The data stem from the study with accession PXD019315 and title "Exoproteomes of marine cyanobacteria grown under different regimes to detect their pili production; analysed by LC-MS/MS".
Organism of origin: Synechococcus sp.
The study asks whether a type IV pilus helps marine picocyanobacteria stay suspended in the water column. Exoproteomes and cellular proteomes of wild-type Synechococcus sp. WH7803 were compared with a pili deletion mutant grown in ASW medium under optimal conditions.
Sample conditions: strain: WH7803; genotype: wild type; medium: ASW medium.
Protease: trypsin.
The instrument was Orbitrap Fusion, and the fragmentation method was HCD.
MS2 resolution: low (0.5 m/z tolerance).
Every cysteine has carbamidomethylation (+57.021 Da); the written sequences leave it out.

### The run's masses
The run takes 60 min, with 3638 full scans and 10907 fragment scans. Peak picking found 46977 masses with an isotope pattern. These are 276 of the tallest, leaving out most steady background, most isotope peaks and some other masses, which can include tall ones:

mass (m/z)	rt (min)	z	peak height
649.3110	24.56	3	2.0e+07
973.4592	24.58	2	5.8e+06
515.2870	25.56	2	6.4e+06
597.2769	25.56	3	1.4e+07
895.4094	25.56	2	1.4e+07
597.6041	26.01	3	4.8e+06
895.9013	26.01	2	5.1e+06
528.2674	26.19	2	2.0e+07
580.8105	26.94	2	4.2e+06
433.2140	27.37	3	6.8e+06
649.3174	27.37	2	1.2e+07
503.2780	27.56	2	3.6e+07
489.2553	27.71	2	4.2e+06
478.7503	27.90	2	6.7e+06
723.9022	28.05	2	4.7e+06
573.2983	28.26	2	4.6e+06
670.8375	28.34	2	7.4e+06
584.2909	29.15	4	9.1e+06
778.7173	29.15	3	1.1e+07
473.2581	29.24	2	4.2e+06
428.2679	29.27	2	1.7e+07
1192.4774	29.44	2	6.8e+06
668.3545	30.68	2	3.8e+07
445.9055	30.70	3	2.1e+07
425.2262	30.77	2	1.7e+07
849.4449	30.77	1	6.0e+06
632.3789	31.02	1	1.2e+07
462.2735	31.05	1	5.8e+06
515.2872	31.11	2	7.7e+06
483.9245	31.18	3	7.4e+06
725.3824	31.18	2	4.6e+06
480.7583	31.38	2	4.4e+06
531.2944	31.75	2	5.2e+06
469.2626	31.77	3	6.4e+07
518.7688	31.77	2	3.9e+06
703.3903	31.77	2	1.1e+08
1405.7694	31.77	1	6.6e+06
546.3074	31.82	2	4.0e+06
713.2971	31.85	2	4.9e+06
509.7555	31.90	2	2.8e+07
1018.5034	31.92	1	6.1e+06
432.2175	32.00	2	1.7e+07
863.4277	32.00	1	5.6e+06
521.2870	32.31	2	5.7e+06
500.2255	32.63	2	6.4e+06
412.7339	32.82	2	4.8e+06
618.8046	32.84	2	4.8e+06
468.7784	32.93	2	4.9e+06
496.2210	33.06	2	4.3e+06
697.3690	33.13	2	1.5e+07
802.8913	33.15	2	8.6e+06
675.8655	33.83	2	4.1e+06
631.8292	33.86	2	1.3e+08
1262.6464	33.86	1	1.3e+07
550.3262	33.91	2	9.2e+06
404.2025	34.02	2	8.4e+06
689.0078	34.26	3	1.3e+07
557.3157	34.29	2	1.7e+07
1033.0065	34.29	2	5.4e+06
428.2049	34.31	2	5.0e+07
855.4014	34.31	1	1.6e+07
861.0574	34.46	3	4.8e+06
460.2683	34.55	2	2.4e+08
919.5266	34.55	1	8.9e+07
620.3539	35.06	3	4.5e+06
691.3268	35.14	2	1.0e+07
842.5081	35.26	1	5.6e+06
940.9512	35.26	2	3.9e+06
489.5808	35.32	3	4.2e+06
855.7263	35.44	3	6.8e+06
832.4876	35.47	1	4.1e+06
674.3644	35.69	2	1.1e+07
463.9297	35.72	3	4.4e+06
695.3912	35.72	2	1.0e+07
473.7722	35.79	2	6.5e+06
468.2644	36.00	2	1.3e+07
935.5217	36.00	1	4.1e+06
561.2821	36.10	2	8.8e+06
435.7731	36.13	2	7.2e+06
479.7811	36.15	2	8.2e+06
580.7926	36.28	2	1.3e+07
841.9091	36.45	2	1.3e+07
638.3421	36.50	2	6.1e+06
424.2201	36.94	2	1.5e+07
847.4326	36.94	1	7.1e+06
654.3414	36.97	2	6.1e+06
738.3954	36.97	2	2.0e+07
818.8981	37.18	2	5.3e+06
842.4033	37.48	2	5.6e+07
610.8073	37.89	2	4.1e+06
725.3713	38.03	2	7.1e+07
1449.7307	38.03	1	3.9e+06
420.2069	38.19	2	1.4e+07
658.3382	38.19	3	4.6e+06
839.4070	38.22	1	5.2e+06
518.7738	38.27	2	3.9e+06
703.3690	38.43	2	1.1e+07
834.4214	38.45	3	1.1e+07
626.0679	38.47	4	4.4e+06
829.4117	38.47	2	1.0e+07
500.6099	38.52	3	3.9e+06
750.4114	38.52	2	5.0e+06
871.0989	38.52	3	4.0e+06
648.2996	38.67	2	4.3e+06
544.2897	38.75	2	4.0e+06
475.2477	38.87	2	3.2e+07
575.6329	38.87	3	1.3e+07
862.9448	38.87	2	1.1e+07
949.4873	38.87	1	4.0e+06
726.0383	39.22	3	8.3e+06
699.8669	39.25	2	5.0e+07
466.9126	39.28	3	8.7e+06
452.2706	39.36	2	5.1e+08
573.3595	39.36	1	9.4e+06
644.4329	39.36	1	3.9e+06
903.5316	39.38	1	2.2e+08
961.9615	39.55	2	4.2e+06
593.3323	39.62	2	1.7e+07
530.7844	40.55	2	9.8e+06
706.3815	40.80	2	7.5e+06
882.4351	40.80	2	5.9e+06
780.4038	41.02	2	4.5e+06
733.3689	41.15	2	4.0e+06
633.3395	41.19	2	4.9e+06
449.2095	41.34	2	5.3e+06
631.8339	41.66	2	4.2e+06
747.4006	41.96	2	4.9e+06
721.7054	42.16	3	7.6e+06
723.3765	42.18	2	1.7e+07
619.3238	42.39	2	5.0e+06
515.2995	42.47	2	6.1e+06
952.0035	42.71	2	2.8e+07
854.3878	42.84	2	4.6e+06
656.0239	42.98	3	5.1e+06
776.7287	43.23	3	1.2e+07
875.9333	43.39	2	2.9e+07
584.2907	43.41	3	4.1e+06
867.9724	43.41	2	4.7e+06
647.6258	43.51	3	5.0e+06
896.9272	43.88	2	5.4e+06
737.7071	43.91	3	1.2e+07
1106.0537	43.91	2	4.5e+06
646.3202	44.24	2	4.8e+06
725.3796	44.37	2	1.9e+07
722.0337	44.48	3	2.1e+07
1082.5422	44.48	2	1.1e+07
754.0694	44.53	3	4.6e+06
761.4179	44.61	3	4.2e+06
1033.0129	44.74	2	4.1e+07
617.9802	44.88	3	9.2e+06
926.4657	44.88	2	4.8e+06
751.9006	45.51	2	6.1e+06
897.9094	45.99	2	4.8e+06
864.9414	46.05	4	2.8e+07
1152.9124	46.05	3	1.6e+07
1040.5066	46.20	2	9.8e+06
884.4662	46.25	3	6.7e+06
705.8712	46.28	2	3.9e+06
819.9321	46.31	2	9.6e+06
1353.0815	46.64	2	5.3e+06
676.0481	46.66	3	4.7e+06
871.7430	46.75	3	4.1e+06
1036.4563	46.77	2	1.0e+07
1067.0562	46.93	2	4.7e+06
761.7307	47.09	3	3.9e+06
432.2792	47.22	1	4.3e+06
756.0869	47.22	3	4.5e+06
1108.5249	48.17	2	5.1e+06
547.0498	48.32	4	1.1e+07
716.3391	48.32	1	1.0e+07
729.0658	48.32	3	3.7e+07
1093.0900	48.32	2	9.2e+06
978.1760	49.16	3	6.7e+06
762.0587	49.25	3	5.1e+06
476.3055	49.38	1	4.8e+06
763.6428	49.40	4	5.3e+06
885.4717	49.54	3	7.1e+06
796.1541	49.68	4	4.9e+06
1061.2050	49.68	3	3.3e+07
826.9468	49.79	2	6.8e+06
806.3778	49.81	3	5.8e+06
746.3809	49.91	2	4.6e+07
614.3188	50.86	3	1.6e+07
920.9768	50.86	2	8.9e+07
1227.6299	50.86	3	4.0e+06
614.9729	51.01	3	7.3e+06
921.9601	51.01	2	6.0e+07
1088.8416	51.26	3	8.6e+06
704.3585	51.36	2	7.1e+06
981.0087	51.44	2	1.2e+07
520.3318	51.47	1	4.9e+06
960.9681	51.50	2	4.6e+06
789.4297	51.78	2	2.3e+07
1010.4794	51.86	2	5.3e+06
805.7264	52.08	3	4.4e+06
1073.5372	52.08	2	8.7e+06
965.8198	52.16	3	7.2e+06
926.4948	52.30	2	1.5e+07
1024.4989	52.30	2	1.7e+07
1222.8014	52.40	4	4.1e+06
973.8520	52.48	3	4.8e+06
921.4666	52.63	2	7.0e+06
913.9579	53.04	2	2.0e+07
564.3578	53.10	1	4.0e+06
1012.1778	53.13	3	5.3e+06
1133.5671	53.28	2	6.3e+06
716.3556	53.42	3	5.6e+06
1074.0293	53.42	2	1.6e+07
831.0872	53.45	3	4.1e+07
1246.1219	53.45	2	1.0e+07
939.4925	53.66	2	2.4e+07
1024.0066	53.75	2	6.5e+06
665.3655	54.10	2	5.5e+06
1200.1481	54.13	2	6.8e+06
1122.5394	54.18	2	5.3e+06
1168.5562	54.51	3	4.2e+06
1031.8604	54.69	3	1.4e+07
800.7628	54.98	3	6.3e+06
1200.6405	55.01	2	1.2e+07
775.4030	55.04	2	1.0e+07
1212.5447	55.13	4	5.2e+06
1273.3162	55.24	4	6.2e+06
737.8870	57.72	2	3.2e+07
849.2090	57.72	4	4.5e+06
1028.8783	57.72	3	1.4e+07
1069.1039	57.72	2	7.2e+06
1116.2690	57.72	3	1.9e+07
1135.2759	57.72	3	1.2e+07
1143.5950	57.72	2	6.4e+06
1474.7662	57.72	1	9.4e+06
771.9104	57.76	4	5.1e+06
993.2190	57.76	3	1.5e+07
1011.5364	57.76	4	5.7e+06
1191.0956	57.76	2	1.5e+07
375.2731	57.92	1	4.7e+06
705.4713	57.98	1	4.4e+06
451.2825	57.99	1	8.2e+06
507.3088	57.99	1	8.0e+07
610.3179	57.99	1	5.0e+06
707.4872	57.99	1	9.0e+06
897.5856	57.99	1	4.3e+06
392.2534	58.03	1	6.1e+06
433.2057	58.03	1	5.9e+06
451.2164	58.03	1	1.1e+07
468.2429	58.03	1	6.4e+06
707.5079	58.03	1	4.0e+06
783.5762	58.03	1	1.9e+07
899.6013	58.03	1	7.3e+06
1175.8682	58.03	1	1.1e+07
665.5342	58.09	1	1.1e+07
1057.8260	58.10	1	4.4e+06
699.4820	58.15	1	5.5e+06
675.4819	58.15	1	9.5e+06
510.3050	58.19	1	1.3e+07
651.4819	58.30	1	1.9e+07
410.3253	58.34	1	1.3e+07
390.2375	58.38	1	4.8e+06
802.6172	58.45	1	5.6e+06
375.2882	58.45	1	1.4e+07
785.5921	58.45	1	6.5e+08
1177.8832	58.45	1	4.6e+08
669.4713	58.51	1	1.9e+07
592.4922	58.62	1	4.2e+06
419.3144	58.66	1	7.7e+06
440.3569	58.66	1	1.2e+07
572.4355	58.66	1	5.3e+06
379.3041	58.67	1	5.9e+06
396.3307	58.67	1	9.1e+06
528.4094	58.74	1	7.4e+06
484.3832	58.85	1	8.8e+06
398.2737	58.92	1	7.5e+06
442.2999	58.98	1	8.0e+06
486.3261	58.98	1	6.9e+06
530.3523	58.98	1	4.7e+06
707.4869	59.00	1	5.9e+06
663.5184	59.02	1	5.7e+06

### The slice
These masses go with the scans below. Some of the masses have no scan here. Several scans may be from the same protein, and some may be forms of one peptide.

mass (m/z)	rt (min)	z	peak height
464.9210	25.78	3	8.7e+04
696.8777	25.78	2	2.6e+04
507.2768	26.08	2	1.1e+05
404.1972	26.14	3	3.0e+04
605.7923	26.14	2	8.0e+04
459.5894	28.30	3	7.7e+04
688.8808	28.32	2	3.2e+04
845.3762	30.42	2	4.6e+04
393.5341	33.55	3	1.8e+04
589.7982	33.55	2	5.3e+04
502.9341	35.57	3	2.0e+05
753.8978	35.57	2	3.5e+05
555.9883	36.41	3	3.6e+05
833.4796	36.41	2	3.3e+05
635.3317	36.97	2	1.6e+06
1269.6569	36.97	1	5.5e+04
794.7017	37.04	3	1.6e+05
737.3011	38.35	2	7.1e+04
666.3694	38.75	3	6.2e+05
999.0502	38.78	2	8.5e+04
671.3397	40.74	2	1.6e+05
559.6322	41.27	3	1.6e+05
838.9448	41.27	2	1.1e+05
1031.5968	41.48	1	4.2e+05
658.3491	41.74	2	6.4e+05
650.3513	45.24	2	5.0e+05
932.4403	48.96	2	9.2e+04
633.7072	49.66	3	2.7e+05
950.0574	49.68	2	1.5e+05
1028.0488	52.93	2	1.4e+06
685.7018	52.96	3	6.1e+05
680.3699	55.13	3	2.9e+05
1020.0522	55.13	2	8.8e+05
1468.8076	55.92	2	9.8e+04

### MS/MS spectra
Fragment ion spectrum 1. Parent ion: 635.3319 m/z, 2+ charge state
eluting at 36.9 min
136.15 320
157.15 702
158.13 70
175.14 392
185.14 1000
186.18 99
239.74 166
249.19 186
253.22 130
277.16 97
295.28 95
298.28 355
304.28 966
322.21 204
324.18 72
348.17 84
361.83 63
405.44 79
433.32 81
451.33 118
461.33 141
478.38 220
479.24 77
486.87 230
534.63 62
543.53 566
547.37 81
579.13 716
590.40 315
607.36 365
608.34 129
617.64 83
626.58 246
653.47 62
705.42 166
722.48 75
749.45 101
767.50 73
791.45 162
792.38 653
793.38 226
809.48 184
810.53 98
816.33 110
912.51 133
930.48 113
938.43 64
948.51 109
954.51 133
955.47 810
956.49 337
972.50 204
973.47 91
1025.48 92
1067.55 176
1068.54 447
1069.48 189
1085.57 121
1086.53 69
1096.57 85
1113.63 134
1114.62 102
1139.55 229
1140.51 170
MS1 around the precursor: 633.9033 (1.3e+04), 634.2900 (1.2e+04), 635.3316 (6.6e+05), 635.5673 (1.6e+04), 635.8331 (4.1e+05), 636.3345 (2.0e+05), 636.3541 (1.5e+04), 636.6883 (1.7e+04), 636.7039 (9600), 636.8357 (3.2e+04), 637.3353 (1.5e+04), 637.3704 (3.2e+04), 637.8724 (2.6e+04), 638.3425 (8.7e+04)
Sequence: LALYSDERFR
Posterior probability: 99%
Peak identities:
  175.14 y1
  322.21 y2
  478.38 y3
  607.36 y4
  722.48 y5
  361.83 y5^2
  809.48 y6
  405.44 y6^2
  972.50 y7
  486.87 y7^2
  1085.57 y8
  543.53 y8^2
  579.13 y9^2
  185.14 b2
  298.28 b3
  461.33 b4
  792.38 b7
  948.51 b8
  304.28 y2-H2O
  791.45 y6-H2O
  954.51 y7-H2O
  955.47 y7-NH3
  1068.54 y8-NH3
  1139.55 y9-NH3
  930.48 b8-H2O
  433.32 a4
  157.15 a2 or y1-H2O
  1067.55 y8-H2O or a9
  626.58 prec-H2O^2
  136.15 imm. Y
  479.24 y3 13C
  608.34 y4 13C
  793.38 b7 13C
  810.53 y6 13C
  956.49 y7-NH3 13C
  973.47 y7 13C
  1069.48 y8-NH3 13C
  1086.53 y8 13C
  1140.51 y9-NH3 13C

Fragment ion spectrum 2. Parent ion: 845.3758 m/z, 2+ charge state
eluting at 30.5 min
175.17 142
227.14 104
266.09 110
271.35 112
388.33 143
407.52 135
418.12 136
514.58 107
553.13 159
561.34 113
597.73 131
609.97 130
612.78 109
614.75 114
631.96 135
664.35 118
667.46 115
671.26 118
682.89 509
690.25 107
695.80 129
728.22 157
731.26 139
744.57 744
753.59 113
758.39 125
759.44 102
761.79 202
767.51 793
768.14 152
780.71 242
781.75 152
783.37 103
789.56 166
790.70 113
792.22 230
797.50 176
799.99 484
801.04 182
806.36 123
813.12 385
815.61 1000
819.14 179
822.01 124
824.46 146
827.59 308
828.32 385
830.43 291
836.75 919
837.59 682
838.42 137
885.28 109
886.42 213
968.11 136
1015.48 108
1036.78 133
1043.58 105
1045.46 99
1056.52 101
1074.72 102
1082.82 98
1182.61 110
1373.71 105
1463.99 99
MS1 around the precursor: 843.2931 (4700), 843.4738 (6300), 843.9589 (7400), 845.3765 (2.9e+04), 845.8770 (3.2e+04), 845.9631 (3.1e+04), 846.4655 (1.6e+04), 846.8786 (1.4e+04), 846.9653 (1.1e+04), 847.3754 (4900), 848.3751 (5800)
Sequence: not identified

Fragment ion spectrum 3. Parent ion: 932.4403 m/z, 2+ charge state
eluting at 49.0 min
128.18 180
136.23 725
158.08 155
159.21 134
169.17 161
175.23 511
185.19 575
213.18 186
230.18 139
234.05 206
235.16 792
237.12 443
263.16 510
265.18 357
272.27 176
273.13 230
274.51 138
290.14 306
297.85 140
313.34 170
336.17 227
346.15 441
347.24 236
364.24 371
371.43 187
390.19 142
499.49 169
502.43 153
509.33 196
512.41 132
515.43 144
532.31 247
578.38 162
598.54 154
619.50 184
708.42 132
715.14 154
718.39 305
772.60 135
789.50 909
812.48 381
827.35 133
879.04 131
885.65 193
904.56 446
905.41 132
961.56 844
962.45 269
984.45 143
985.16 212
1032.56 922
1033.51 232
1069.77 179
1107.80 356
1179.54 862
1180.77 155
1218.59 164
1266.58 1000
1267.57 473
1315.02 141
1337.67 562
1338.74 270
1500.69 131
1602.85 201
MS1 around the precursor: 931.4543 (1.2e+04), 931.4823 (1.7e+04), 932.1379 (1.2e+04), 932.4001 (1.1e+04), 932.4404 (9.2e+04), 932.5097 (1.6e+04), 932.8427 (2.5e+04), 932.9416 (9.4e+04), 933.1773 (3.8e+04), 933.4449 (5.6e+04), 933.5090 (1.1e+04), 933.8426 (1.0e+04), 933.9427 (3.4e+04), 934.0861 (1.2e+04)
Sequence: YVTYASFAGDASVLEDR
Posterior probability: 99%
Peak identities:
  175.23 y1
  290.14 y2
  532.31 y4
  718.39 y6
  789.50 y7
  904.56 y8
  961.56 y9
  1032.56 y10
  1179.54 y11
  1266.58 y12
  1337.67 y13
  1500.69 y14
  263.16 b2
  364.24 b3
  158.08 y1-NH3
  273.13 y2-NH3
  346.15 b3-H2O
  509.33 b4-H2O
  235.16 a2
  336.17 a3
  905.41 y8 13C
  962.45 y9 13C
  1033.51 y10 13C
  1267.57 y12 13C
  1338.74 y13 13C

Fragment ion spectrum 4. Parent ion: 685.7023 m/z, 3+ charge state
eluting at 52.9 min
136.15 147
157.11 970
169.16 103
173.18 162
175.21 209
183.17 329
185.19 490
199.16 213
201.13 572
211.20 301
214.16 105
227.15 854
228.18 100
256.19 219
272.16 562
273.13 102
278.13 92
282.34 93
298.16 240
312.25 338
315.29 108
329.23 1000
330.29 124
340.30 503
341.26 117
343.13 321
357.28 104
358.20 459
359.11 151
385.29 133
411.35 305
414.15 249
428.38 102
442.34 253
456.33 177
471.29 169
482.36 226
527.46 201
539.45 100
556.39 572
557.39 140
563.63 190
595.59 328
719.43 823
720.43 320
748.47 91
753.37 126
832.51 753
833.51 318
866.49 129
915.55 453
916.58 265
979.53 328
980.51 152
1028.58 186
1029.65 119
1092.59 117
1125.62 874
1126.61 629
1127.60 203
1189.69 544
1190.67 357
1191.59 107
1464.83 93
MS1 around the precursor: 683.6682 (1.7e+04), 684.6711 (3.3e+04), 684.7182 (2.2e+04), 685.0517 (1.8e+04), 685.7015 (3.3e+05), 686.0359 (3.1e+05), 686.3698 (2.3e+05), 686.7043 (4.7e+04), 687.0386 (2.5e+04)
Sequence: AIAEAAPELPLM[+15.9949]LYNIPGR
Posterior probability: 99%
Peak identities:
  175.21 y1
  329.23 y3
  442.34 y4
  556.39 y5
  719.43 y6
  832.51 y7
  979.53 y8
  1092.59 y9
  1189.69 y10
  595.59 y10^2
  185.19 b2
  256.19 b3
  385.29 b4
  456.33 b5
  527.46 b6
  753.37 b8
  866.49 b9
  482.36 b10^2
  214.16 y2-H2O
  312.25 y3-NH3
  357.28 a4
  157.11 y1-H2O or a2
  136.15 imm. Y
  557.39 y5 13C
  720.43 y6 13C
  833.51 y7 13C
  980.51 y8 13C
  1190.67 y10 13C

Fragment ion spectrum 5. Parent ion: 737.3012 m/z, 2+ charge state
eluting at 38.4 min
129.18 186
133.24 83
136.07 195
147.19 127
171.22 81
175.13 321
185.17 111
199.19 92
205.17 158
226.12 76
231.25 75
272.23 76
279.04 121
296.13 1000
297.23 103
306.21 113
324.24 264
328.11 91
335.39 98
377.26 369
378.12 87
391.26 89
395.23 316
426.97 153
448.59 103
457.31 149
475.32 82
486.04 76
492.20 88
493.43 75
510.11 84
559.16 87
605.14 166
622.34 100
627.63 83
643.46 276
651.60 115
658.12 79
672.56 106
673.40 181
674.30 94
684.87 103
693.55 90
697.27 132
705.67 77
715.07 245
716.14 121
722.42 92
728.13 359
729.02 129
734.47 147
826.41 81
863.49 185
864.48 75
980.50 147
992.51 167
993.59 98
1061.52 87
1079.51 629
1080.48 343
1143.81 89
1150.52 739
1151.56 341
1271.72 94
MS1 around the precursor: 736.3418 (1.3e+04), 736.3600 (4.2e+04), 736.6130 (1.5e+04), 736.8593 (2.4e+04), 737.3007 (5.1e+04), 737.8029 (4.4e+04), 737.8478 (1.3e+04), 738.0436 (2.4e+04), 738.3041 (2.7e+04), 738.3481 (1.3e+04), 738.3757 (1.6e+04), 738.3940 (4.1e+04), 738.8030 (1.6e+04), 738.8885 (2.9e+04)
Sequence: CYASEEELDAMR
Posterior probability: 99%
Peak identities:
  175.13 y1
  306.21 y2
  377.26 y3
  492.20 y4
  734.47 y6
  863.49 y7
  992.51 y8
  1079.51 y9
  1150.52 y10
  324.24 b2
  395.23 b3
  475.32 y4-NH3
  1061.52 y9-H2O
  133.24 a1
  296.13 a2
  728.13 prec-H2O^2
  136.07 imm. Y
  378.12 y3 13C
  864.48 y7 13C
  993.59 y8 13C
  1080.48 y9 13C
  1151.56 y10 13C

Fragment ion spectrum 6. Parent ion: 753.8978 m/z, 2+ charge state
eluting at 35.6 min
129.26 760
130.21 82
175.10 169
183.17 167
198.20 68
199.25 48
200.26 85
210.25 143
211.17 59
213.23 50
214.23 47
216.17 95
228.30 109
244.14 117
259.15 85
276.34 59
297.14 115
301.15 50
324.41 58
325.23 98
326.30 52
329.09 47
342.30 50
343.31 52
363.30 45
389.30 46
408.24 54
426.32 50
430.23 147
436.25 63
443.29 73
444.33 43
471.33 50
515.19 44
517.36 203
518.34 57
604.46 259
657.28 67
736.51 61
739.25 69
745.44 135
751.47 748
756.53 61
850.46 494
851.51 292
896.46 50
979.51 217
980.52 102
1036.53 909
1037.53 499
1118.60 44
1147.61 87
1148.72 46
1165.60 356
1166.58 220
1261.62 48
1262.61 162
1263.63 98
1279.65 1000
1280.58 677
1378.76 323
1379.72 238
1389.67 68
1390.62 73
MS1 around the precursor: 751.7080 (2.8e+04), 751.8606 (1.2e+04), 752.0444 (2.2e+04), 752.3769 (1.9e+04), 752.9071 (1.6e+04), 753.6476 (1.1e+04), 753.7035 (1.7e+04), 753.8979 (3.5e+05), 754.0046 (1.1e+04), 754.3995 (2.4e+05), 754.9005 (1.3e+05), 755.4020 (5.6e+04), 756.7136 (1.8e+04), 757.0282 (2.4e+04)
Sequence: KVNEGEVFSGAITR
Posterior probability: 99%
Peak identities:
  175.10 y1
  276.34 y2
  389.30 y3
  517.36 y5
  604.46 y6
  751.47 y7
  850.46 y8
  979.51 y9
  1036.53 y10
  1165.60 y11
  1279.65 y12
  1378.76 y13
  228.30 b2
  342.30 b3
  471.33 b4
  657.28 b6
  756.53 b7
  1118.60 b11
  259.15 y2-NH3
  1147.61 y11-H2O
  1261.62 y12-H2O
  1262.61 y12-NH3
  210.25 b2-H2O
  325.23 b3-NH3
  200.26 a2
  518.34 y5 13C
  851.51 y8 13C
  980.52 y9 13C
  1037.53 y10 13C
  1148.72 y11-H2O 13C
  1166.58 y11 13C
  1263.63 y12-NH3 13C
  1280.58 y12 13C
  1379.72 y13 13C

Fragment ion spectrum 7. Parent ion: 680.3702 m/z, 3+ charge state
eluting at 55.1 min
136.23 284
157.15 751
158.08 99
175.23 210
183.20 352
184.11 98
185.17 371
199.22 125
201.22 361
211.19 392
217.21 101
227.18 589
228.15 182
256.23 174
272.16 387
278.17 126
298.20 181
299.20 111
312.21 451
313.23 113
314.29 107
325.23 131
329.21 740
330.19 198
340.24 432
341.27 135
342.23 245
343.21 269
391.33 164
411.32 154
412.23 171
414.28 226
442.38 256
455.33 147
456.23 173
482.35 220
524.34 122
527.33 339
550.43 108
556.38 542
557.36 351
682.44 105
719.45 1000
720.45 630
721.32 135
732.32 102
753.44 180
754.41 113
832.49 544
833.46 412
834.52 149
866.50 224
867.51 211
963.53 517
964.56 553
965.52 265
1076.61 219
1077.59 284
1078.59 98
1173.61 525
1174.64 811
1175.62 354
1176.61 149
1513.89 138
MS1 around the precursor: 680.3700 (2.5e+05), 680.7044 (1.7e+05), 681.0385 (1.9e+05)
Against scan 4, the neutral mass is about 16.00 Da lighter. The peaks in common include that scan's b8, b9, y1, y3, y4, y5, y6 and y7. Shifted by that mass: scan 4's y8 to 963.53, y10 to 1173.61.
Sequence: AIAEAAPELPLMLYNIPGR
Posterior probability: 99%
Peak identities:
  175.23 y1
  329.21 y3
  442.38 y4
  556.38 y5
  719.45 y6
  832.49 y7
  963.53 y8
  1173.61 y10
  185.17 b2
  256.23 b3
  456.23 b5
  527.33 b6
  753.44 b8
  866.50 b9
  312.21 y3-NH3
  157.15 a2 or y1-H2O
  482.35 b10^2 or y8^2
  1076.61 y9 or b11
  136.23 imm. Y
  754.41 b8 13C

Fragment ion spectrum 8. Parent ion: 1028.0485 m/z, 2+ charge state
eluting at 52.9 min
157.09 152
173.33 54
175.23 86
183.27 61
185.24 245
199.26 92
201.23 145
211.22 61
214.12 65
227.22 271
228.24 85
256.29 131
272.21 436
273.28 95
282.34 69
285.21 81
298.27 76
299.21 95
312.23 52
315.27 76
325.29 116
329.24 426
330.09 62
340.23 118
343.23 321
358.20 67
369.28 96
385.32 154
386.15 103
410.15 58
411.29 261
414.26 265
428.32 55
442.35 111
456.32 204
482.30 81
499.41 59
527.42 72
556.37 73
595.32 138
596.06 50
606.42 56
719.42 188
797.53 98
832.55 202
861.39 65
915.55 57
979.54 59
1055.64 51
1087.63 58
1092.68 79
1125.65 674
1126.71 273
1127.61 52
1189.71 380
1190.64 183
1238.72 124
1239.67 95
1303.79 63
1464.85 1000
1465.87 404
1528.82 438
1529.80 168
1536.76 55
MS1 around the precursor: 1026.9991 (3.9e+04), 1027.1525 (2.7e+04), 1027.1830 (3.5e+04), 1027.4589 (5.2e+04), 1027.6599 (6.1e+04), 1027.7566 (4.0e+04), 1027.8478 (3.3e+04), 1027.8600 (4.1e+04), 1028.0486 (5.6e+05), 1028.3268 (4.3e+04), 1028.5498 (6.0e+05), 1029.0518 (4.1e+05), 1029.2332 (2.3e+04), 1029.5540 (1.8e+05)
The same neutral mass as scan 4, at another charge and at about the same time. The peaks in common include that scan's y4, y5, y6, y7, y8, y9, y10 and y10^2.
Sequence: AIAEAAPELPLM[+15.9949]LYNIPGR
Posterior probability: 99%
Peak identities:
  175.23 y1
  329.24 y3
  442.35 y4
  556.37 y5
  719.42 y6
  832.55 y7
  979.54 y8
  1092.68 y9
  1189.71 y10
  595.32 y10^2
  1528.82 y13
  185.24 b2
  256.29 b3
  385.32 b4
  456.32 b5
  527.42 b6
  214.12 y2-H2O
  312.23 y3-NH3
  606.42 b7-H2O
  428.32 a5
  499.41 a6
  157.09 y1-H2O or a2
  1190.64 y10 13C
  1529.80 y13 13C

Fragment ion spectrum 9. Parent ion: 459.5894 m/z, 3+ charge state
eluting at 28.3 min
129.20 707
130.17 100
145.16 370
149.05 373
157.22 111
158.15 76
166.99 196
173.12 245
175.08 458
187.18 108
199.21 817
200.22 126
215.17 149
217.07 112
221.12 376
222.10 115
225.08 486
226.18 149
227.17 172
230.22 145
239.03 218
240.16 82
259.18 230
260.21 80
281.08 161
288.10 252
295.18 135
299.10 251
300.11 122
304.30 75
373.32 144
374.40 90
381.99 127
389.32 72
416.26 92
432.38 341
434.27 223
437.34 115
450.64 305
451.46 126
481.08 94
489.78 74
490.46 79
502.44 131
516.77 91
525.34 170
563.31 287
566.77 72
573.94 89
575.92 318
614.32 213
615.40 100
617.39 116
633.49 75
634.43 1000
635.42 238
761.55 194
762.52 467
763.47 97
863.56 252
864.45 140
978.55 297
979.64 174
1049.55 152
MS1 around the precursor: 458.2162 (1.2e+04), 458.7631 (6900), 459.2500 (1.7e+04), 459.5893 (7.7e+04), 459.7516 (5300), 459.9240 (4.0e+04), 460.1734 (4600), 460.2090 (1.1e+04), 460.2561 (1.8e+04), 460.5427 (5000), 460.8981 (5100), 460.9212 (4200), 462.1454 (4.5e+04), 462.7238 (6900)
Sequence: LITADTKAEMKR
Posterior probability: 99%
Peak identities:
  175.08 y1
  434.27 y3
  563.31 y4
  634.43 y5
  762.52 y6
  381.99 y6^2
  863.56 y7
  432.38 y7^2
  978.55 y8
  489.78 y8^2
  1049.55 y9
  525.34 y9^2
  575.92 y10^2
  227.17 b2
  617.39 y5-NH3
  566.77 y10-H2O^2
  199.21 a2
  635.42 y5 13C
  763.47 y6 13C
  864.45 y7 13C
  979.64 y8 13C

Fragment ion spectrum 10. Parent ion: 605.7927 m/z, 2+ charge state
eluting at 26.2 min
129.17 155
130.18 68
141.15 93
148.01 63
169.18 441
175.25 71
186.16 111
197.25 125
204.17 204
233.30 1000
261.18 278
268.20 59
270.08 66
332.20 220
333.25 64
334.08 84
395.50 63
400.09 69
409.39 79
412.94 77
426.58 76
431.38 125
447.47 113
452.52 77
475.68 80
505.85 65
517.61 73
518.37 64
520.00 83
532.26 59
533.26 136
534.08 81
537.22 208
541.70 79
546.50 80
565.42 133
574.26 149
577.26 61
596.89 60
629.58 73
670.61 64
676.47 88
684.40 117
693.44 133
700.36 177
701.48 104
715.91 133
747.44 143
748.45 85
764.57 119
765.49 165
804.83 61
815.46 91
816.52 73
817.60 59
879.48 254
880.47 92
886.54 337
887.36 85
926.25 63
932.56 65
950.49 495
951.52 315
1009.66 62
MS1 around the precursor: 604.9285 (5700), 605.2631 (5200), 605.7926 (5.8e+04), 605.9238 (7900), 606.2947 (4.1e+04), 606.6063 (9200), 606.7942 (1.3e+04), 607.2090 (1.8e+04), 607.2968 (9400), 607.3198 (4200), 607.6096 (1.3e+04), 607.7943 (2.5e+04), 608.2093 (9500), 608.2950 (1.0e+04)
Sequence: M[+15.9949]IADAM[+15.9949]DKVGK
Posterior probability: 99%
Peak identities:
  204.17 y2
  431.38 y4
  546.50 y5
  693.44 y6
  764.57 y7
  879.48 y8
  950.49 y9
  261.18 b2
  332.20 b3
  129.17 y1-H2O
  186.16 y2-H2O
  747.44 y7-NH3
  932.56 y9-H2O
  233.30 a2
  596.89 prec-H2O^2
  748.45 y7-NH3 13C
  880.47 y8 13C
  951.52 y9 13C

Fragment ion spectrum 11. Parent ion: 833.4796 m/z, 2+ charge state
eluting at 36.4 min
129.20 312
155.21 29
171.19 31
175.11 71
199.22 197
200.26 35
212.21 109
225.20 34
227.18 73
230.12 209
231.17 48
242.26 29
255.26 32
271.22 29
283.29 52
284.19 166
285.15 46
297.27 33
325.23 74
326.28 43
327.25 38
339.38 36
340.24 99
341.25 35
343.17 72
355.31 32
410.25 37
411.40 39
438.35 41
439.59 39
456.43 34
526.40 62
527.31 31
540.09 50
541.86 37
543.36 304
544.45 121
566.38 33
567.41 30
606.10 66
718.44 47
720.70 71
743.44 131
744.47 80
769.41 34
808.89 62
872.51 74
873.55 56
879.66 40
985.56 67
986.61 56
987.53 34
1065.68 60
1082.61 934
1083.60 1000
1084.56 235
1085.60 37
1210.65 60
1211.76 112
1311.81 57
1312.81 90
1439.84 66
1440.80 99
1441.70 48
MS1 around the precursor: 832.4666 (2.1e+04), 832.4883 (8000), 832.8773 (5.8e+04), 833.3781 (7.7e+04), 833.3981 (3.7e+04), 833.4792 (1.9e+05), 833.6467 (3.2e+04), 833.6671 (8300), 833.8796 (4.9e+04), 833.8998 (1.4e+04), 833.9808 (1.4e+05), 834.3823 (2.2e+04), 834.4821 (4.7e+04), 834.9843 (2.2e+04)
Sequence: LIGATKPLEAEPGTIR
Posterior probability: 99%
Peak identities:
  175.11 y1
  543.36 y5
  743.44 y7
  872.51 y8
  985.56 y9
  1082.61 y10
  541.86 y10^2
  1210.65 y11
  1311.81 y12
  1439.84 y14
  227.18 b2
  284.19 b3
  355.31 b4
  456.43 b5
  271.22 y2-NH3
  526.40 y5-NH3
  1065.68 y10-NH3
  438.35 b5-H2O
  566.38 b6-H2O
  199.22 a2
  544.45 y5 13C
  744.47 y7 13C

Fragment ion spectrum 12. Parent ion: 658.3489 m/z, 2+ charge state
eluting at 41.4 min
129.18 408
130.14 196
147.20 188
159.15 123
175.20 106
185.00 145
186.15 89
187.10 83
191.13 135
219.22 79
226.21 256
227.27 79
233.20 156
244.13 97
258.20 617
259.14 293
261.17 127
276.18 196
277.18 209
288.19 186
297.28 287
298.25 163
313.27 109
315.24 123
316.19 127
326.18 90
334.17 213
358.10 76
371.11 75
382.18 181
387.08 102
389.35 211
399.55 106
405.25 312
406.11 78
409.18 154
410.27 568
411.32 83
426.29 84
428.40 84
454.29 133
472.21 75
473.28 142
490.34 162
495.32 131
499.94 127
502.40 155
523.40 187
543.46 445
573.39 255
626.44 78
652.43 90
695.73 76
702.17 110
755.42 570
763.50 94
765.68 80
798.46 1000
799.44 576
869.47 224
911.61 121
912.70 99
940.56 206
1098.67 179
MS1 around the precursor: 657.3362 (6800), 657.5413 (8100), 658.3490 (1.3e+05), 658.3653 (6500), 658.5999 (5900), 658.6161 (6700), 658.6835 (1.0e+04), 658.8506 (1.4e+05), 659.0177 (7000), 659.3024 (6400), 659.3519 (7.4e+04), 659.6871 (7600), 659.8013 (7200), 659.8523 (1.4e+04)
Sequence: AGEM[+15.9949]LPQAILEK
Posterior probability: 60%
Could also be: AGEM[+15.9949]LPQALLEK (40%)
Peak identities (best match):
  147.20 y1
  276.18 y2
  389.35 y3
  502.40 y4
  573.39 y5
  798.46 y7
  911.61 y8
  129.18 b2
  258.20 b3
  405.25 b4
  490.34 a5
  406.11 b4 13C
  799.44 y7 13C

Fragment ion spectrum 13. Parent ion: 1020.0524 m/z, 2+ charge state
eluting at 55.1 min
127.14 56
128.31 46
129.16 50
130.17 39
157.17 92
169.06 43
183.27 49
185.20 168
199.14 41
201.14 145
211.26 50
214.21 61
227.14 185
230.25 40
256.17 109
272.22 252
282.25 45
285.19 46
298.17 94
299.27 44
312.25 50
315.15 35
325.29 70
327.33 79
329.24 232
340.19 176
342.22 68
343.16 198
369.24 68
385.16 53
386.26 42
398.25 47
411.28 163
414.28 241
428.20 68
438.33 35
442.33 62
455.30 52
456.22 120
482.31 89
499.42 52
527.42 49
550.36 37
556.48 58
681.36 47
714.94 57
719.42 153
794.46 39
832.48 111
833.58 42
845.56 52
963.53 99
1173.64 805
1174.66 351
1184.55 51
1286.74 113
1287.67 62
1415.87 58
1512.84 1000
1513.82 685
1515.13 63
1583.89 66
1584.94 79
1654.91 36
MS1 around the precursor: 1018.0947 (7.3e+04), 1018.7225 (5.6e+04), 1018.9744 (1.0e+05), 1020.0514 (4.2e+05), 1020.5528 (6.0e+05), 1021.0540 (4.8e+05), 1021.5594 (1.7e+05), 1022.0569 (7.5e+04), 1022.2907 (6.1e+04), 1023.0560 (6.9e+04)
The same neutral mass as scan 7, at another charge and at about the same time. Recurring here: scan 7's b5, b6, y3, y4, y5, y6, y7 and y10.
Sequence: AIAEAAPELPLMLYNIPGR
Posterior probability: 99%
Peak identities:
  329.24 y3
  442.33 y4
  556.48 y5
  719.42 y6
  832.48 y7
  1173.64 y10
  1286.74 y11
  1415.87 y12
  1512.84 y13
  1583.89 y14
  1654.91 y15
  185.20 b2
  256.17 b3
  385.16 b4
  456.22 b5
  527.42 b6
  214.21 y2-H2O
  312.25 y3-NH3
  438.33 b5-H2O
  428.20 a5
  499.42 a6
  157.17 a2 or y1-H2O
  963.53 y8 or b10
  833.58 y7 13C
  1174.66 y10 13C
  1287.67 y11 13C
  1513.82 y13 13C
  1584.94 y14 13C

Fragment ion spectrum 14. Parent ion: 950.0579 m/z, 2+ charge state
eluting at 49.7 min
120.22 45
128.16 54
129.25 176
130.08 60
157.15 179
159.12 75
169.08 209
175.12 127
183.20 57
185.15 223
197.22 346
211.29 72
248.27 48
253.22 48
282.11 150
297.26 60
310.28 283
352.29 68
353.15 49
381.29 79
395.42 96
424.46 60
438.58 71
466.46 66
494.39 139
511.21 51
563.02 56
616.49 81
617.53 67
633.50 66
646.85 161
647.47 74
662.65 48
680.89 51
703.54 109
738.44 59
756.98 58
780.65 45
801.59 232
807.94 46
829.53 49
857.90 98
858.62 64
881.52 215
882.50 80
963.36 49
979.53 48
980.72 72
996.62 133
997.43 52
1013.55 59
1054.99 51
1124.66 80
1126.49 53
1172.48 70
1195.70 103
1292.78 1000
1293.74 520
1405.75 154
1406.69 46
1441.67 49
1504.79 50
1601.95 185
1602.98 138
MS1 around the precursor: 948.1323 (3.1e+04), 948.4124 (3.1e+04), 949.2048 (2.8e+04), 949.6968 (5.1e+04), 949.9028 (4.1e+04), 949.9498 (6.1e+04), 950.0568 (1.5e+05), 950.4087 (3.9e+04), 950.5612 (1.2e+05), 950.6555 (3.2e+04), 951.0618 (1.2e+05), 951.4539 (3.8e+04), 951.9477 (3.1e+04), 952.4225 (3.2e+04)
Sequence: AILPVLPAKDTFPYVVR
Posterior probability: 99%
Peak identities:
  175.12 y1
  633.50 y5
  780.65 y6
  881.52 y7
  996.62 y8
  1124.66 y9
  563.02 y9^2
  1195.70 y10
  1292.78 y11
  646.85 y11^2
  1405.75 y12
  703.54 y12^2
  1504.79 y13
  1601.95 y14
  801.59 y14^2
  857.90 y15^2
  185.15 b2
  395.42 b4
  494.39 b5
  979.53 y8-NH3
  466.46 a5
  157.15 a2 or y1-H2O
  120.22 imm. F
  882.50 y7 13C
  997.43 y8 13C
  1293.74 y11 13C
  1406.69 y12 13C
  1602.98 y14 13C

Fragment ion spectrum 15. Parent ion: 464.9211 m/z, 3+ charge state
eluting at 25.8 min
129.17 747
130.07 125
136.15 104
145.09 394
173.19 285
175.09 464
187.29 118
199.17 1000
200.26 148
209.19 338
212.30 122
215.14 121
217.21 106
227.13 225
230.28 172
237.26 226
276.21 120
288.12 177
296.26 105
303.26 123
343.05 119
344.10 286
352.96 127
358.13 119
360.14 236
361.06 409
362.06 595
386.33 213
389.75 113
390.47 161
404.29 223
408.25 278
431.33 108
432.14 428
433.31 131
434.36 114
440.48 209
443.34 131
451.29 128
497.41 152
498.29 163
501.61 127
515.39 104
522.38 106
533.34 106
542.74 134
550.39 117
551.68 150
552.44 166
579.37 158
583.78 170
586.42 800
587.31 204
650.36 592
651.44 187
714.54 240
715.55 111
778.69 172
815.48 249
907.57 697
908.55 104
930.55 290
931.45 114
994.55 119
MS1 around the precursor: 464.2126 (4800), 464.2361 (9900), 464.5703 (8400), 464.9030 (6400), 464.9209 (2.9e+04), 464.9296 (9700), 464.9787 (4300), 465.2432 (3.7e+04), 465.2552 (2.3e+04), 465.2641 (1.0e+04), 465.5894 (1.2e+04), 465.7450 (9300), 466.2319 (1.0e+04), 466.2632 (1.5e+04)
Compared with scan 9, this peptide measures about 16.00 Da heavier. Shared peaks include that scan's b2 and y1. Moved by the same mass, divided by the ion's charge: scan 9's y4 to 579.37, y5 to 650.36, y7^2 to 440.48, y8 to 994.55, y9^2 to 533.34.
Sequence: LITADTKAEM[+15.9949]KR
Posterior probability: 99%
Peak identities:
  175.09 y1
  303.26 y2
  579.37 y4
  650.36 y5
  440.48 y7^2
  994.55 y8
  533.34 y9^2
  583.78 y10^2
  227.13 b2
  432.14 y3-H2O
  209.19 b2-H2O
  199.17 a2
  389.75 y6^2 or y10^3
  433.31 y3-H2O 13C
  651.44 y5 13C

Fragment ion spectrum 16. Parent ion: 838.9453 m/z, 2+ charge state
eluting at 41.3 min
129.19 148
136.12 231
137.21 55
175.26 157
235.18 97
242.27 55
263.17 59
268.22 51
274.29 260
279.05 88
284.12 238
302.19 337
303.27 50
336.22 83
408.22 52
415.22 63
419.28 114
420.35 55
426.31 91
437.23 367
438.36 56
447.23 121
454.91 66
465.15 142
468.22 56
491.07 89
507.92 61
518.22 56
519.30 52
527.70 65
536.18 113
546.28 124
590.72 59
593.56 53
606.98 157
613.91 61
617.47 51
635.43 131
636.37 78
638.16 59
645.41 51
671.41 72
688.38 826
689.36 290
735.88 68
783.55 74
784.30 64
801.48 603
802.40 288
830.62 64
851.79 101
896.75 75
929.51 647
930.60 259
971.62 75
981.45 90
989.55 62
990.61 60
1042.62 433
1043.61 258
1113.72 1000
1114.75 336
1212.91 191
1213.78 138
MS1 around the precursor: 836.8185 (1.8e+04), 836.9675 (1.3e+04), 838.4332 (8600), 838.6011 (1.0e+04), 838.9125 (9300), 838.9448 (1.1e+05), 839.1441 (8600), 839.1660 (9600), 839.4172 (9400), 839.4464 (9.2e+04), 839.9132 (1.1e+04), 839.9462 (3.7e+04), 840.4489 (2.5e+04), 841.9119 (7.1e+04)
Sequence: EGDYVALKLPSTEVR
Posterior probability: 99%
Peak identities:
  175.26 y1
  274.29 y2
  688.38 y6
  801.48 y7
  929.51 y8
  1042.62 y9
  1113.72 y10
  1212.91 y11
  606.98 y11^2
  302.19 b3
  465.15 b4
  635.43 b6
  989.55 b9
  671.41 y6-NH3
  783.55 y7-H2O
  284.12 b3-H2O
  447.23 b4-H2O
  546.28 b5-H2O
  617.47 b6-H2O
  971.62 b9-H2O
  437.23 a4
  536.18 a5
  136.12 imm. Y
  689.36 y6 13C
  802.40 y7 13C
  930.60 y8 13C
  1043.61 y9 13C
  1114.75 y10 13C
  1213.78 y11 13C

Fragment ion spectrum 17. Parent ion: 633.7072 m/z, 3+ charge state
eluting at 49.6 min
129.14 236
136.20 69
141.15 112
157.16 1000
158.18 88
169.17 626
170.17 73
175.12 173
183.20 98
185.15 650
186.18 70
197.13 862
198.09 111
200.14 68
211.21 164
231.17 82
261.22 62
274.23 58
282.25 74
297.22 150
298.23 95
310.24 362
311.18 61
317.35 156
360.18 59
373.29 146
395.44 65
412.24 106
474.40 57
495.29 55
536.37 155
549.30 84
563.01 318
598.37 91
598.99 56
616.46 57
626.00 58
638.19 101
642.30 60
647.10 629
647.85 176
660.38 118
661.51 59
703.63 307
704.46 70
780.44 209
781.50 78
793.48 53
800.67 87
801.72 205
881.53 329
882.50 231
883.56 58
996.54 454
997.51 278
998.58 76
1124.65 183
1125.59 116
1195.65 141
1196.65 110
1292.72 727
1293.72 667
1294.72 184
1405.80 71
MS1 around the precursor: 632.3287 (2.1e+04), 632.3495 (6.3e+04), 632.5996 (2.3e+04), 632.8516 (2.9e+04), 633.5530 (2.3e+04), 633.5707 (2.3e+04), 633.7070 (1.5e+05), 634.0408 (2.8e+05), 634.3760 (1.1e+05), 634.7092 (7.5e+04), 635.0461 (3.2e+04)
The same neutral mass as scan 14, in a different charge state and at about the same time. Recurring here: scan 14's y9, y9^2, y10, y11, y11^2, y12, y12^2 and y14^2.
Sequence: AILPVLPAKDTFPYVVR
Posterior probability: 99%
Peak identities:
  175.12 y1
  274.23 y2
  373.29 y3
  536.37 y4
  317.35 y5^2
  780.44 y6
  881.53 y7
  996.54 y8
  1124.65 y9
  563.01 y9^2
  1195.65 y10
  598.37 y10^2
  1292.72 y11
  647.10 y11^2
  1405.80 y12
  703.63 y12^2
  801.72 y14^2
  185.15 b2
  395.44 b4
  616.46 y5-NH3
  157.16 a2 or y1-H2O
  136.20 imm. Y
  781.50 y6 13C
  882.50 y7 13C
  997.51 y8 13C
  1125.59 y9 13C
  1196.65 y10 13C
  1293.72 y11 13C

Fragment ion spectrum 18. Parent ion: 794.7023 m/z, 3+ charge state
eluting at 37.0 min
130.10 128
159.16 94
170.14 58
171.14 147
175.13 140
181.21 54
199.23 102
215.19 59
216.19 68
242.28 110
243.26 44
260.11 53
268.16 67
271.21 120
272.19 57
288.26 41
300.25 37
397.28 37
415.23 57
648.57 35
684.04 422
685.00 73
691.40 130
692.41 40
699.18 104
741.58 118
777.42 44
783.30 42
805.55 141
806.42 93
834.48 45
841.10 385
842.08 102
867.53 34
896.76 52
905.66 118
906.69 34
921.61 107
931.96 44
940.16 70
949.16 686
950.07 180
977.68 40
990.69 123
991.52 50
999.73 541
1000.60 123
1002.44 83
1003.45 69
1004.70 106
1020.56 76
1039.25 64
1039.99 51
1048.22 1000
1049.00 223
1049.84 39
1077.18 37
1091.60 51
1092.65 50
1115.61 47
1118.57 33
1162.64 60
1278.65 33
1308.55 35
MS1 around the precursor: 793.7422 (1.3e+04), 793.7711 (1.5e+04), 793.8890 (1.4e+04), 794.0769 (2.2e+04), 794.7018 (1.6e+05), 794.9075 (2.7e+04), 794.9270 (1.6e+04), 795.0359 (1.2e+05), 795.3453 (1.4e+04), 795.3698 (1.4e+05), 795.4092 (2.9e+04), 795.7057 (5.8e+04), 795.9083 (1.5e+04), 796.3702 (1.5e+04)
Sequence: WTPTSEAQDAYIGRDSATGAER
Posterior probability: 99%
Peak identities:
  175.13 y1
  691.40 y7
  648.57 y12^2
  684.04 y13^2
  741.58 y14^2
  805.55 y15^2
  841.10 y16^2
  905.66 y17^2
  949.16 y18^2
  999.73 y19^2
  1048.22 y20^2
  699.18 y20^3
  288.26 b2
  1004.70 b19^2
  1039.99 b20^2
  415.23 y4-NH3
  1002.44 y10-NH3
  1115.61 y11-NH3
  1278.65 y12-NH3
  990.69 y19-H2O^2
  260.11 a2
  159.16 imm. W
  692.41 y7 13C

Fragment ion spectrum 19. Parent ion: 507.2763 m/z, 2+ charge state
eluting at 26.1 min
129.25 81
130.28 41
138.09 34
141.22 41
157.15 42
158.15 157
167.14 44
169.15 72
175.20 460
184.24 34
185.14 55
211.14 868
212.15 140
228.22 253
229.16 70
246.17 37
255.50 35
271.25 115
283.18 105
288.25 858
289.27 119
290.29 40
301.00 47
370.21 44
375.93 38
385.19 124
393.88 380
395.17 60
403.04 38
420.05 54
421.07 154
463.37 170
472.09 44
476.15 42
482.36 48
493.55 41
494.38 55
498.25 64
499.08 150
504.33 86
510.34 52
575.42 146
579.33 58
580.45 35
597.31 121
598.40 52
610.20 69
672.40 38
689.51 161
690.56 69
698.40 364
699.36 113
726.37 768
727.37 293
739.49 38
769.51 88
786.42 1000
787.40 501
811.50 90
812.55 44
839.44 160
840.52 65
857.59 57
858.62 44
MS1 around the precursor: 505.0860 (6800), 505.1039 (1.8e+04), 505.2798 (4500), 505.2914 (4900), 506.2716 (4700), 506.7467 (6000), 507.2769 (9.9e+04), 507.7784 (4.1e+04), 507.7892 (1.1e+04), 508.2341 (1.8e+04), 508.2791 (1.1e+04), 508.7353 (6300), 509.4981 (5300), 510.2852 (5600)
Sequence: ARPNASELR
Posterior probability: 98%
Peak identities:
  175.20 y1
  288.25 y2
  504.33 y4
  575.42 y5
  689.51 y6
  786.42 y7
  393.88 y7^2
  228.22 b2
  510.34 b5
  597.31 b6
  726.37 b7
  839.44 b8
  157.15 y1-H2O
  158.15 y1-NH3
  271.25 y2-NH3
  672.40 y6-NH3
  769.51 y7-NH3
  211.14 b2-NH3
  579.33 b6-H2O
  482.36 a5
  811.50 a8
  598.40 b6 13C
  690.56 y6 13C
  727.37 b7 13C
  787.40 y7 13C
  840.52 b8 13C

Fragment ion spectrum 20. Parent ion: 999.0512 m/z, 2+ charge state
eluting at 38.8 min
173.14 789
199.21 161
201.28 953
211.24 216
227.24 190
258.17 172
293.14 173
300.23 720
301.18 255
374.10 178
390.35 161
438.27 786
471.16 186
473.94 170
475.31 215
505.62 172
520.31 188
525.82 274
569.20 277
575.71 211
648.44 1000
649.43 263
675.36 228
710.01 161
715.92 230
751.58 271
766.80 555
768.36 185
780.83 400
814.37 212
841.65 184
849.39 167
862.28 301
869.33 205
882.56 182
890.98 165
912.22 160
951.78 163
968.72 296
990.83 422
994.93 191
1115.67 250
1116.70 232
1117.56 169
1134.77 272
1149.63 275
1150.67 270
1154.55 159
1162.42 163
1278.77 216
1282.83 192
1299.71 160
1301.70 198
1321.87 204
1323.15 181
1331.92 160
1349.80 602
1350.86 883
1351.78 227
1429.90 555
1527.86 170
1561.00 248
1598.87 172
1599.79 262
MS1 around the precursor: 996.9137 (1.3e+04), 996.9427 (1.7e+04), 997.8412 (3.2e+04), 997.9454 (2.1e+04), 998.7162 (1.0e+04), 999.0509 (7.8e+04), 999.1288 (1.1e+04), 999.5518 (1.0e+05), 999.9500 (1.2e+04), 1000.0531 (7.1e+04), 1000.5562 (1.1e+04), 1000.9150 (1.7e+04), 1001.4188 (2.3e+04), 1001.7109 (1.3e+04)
Sequence: TVVVAVENRFPHPIYQK
Posterior probability: 99%
Peak identities:
  438.27 y3
  648.44 y5
  882.56 y7
  1299.71 y10
  1527.86 y12
  1598.87 y13
  201.28 b2
  300.23 b3
  968.72 b9
  1115.67 b10
  1349.80 b12
  780.83 b14^2
  862.28 b15^2
  258.17 y2-NH3
  768.36 y6-NH3
  173.14 a2
  649.43 y5 13C

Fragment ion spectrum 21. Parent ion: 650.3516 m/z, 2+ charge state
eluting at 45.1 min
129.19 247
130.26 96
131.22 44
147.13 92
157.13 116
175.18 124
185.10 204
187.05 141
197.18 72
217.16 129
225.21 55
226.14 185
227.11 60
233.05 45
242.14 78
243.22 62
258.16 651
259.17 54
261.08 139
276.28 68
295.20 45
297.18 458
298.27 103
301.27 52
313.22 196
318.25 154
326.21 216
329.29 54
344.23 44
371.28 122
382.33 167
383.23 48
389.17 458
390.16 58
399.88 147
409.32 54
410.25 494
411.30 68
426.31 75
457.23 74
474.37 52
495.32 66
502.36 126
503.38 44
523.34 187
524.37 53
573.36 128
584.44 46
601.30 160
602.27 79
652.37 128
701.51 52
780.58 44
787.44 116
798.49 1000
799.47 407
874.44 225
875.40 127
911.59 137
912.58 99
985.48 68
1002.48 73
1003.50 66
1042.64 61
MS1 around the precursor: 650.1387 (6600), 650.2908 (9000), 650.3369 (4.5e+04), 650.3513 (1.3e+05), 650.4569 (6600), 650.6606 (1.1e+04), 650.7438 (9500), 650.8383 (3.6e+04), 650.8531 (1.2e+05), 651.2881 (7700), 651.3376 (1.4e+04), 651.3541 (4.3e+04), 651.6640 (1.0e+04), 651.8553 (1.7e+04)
Sequence: AGEMLPQAILEK
Posterior probability: 60%
Could also be: AGEMLPQALLEK (40%)
Peak identities (best match):
  147.13 y1
  276.28 y2
  573.36 y5
  701.51 y6
  798.49 y7
  399.88 y7^2
  911.59 y8
  1042.64 y9
  258.16 b3
  389.17 b4
  474.37 a5
  129.19 b2 or y1-H2O
  371.28 y3-H2O or b4-H2O
  502.36 y4 or b5
  390.16 b4 13C
  799.47 y7 13C
  912.58 y8 13C

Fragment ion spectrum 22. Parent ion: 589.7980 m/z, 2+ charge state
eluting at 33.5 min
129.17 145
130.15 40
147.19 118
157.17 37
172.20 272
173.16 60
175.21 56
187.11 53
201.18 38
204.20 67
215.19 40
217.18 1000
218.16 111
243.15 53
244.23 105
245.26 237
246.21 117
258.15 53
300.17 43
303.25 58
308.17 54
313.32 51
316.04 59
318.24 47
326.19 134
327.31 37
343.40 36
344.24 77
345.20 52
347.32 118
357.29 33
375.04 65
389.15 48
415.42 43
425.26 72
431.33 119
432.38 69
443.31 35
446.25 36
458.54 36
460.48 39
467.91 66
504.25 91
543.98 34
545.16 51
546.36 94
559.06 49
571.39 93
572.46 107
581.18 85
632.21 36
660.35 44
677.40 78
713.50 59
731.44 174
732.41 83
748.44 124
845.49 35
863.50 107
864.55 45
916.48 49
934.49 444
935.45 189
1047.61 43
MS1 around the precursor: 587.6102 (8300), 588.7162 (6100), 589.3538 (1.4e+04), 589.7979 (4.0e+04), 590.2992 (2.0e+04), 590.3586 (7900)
Sequence: MIADAMDKVGK
Posterior probability: 99%
Peak identities:
  147.19 y1
  204.20 y2
  303.25 y3
  546.36 y5
  677.40 y6
  748.44 y7
  863.50 y8
  934.49 y9
  467.91 y9^2
  1047.61 y10
  245.26 b2
  129.17 y1-H2O
  187.11 y2-NH3
  660.35 y6-NH3
  731.44 y7-NH3
  845.49 y8-H2O
  916.48 y9-H2O
  217.18 a2
  431.33 y4 or b4
  581.18 prec-H2O^2
  732.41 y7-NH3 13C
  864.55 y8 13C
  935.45 y9 13C

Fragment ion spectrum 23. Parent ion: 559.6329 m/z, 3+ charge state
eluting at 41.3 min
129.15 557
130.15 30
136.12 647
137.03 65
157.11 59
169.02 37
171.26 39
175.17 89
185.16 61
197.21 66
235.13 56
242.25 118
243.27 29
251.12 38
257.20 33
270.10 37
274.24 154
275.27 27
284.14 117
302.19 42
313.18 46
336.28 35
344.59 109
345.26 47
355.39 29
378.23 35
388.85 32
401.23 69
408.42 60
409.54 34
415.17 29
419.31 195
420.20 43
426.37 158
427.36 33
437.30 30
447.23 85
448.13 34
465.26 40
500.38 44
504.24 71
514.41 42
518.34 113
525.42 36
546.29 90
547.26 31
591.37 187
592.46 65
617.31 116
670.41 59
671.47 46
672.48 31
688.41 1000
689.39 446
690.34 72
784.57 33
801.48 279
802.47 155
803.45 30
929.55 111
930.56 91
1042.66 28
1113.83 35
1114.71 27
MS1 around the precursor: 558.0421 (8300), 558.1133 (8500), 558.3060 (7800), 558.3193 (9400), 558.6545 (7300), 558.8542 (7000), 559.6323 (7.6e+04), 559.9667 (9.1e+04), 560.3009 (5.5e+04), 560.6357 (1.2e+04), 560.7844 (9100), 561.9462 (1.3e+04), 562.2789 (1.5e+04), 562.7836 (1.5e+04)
The same neutral mass as scan 16, at another charge and at about the same time. Shared peaks include scan 16's b3, y1, y2, y6, y7, y8, y9 and y10.
Sequence: EGDYVALKLPSTEVR
Posterior probability: 99%
Peak identities:
  175.17 y1
  274.24 y2
  504.24 y4
  591.37 y5
  688.41 y6
  344.59 y6^2
  801.48 y7
  401.23 y7^2
  929.55 y8
  1042.66 y9
  1113.83 y10
  302.19 b3
  157.11 y1-H2O
  257.20 y2-NH3
  670.41 y6-H2O
  284.14 b3-H2O
  447.23 b4-H2O
  546.29 b5-H2O
  617.31 b6-H2O
  136.12 imm. Y
  448.13 b4-H2O 13C
  547.26 b5-H2O 13C
  592.46 y5 13C
  689.39 y6 13C
  802.47 y7 13C
  1114.71 y10 13C

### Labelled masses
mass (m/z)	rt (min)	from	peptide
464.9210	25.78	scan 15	LITADTKAEM[+15.9949]KR
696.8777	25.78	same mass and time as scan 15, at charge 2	LITADTKAEM[+15.9949]KR
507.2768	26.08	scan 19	ARPNASELR
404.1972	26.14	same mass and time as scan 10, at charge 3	M[+15.9949]IADAM[+15.9949]DKVGK
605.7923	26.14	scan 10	M[+15.9949]IADAM[+15.9949]DKVGK
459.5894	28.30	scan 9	LITADTKAEMKR
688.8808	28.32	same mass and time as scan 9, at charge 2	LITADTKAEMKR
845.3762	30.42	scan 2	unassigned
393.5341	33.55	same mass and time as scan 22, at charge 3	MIADAMDKVGK
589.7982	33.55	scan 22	MIADAMDKVGK
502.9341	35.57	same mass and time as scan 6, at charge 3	KVNEGEVFSGAITR
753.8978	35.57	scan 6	KVNEGEVFSGAITR
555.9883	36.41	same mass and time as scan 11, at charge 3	LIGATKPLEAEPGTIR
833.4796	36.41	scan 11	LIGATKPLEAEPGTIR
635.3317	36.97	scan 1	LALYSDERFR
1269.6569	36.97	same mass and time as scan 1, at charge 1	LALYSDERFR
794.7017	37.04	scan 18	WTPTSEAQDAYIGRDSATGAER
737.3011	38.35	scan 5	CYASEEELDAMR
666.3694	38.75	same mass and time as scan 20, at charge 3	TVVVAVENRFPHPIYQK
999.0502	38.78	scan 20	TVVVAVENRFPHPIYQK
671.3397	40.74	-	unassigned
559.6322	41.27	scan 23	EGDYVALKLPSTEVR
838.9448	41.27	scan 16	EGDYVALKLPSTEVR
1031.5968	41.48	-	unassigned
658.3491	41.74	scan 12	AGEM[+15.9949]LPQAILEK (I or L uncertain)
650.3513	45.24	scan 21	AGEMLPQAILEK (I or L uncertain)
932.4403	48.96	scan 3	YVTYASFAGDASVLEDR
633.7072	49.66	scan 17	AILPVLPAKDTFPYVVR
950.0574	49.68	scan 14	AILPVLPAKDTFPYVVR
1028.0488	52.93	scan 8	AIAEAAPELPLM[+15.9949]LYNIPGR
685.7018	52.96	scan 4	AIAEAAPELPLM[+15.9949]LYNIPGR
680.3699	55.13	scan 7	AIAEAAPELPLMLYNIPGR
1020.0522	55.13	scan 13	AIAEAAPELPLMLYNIPGR
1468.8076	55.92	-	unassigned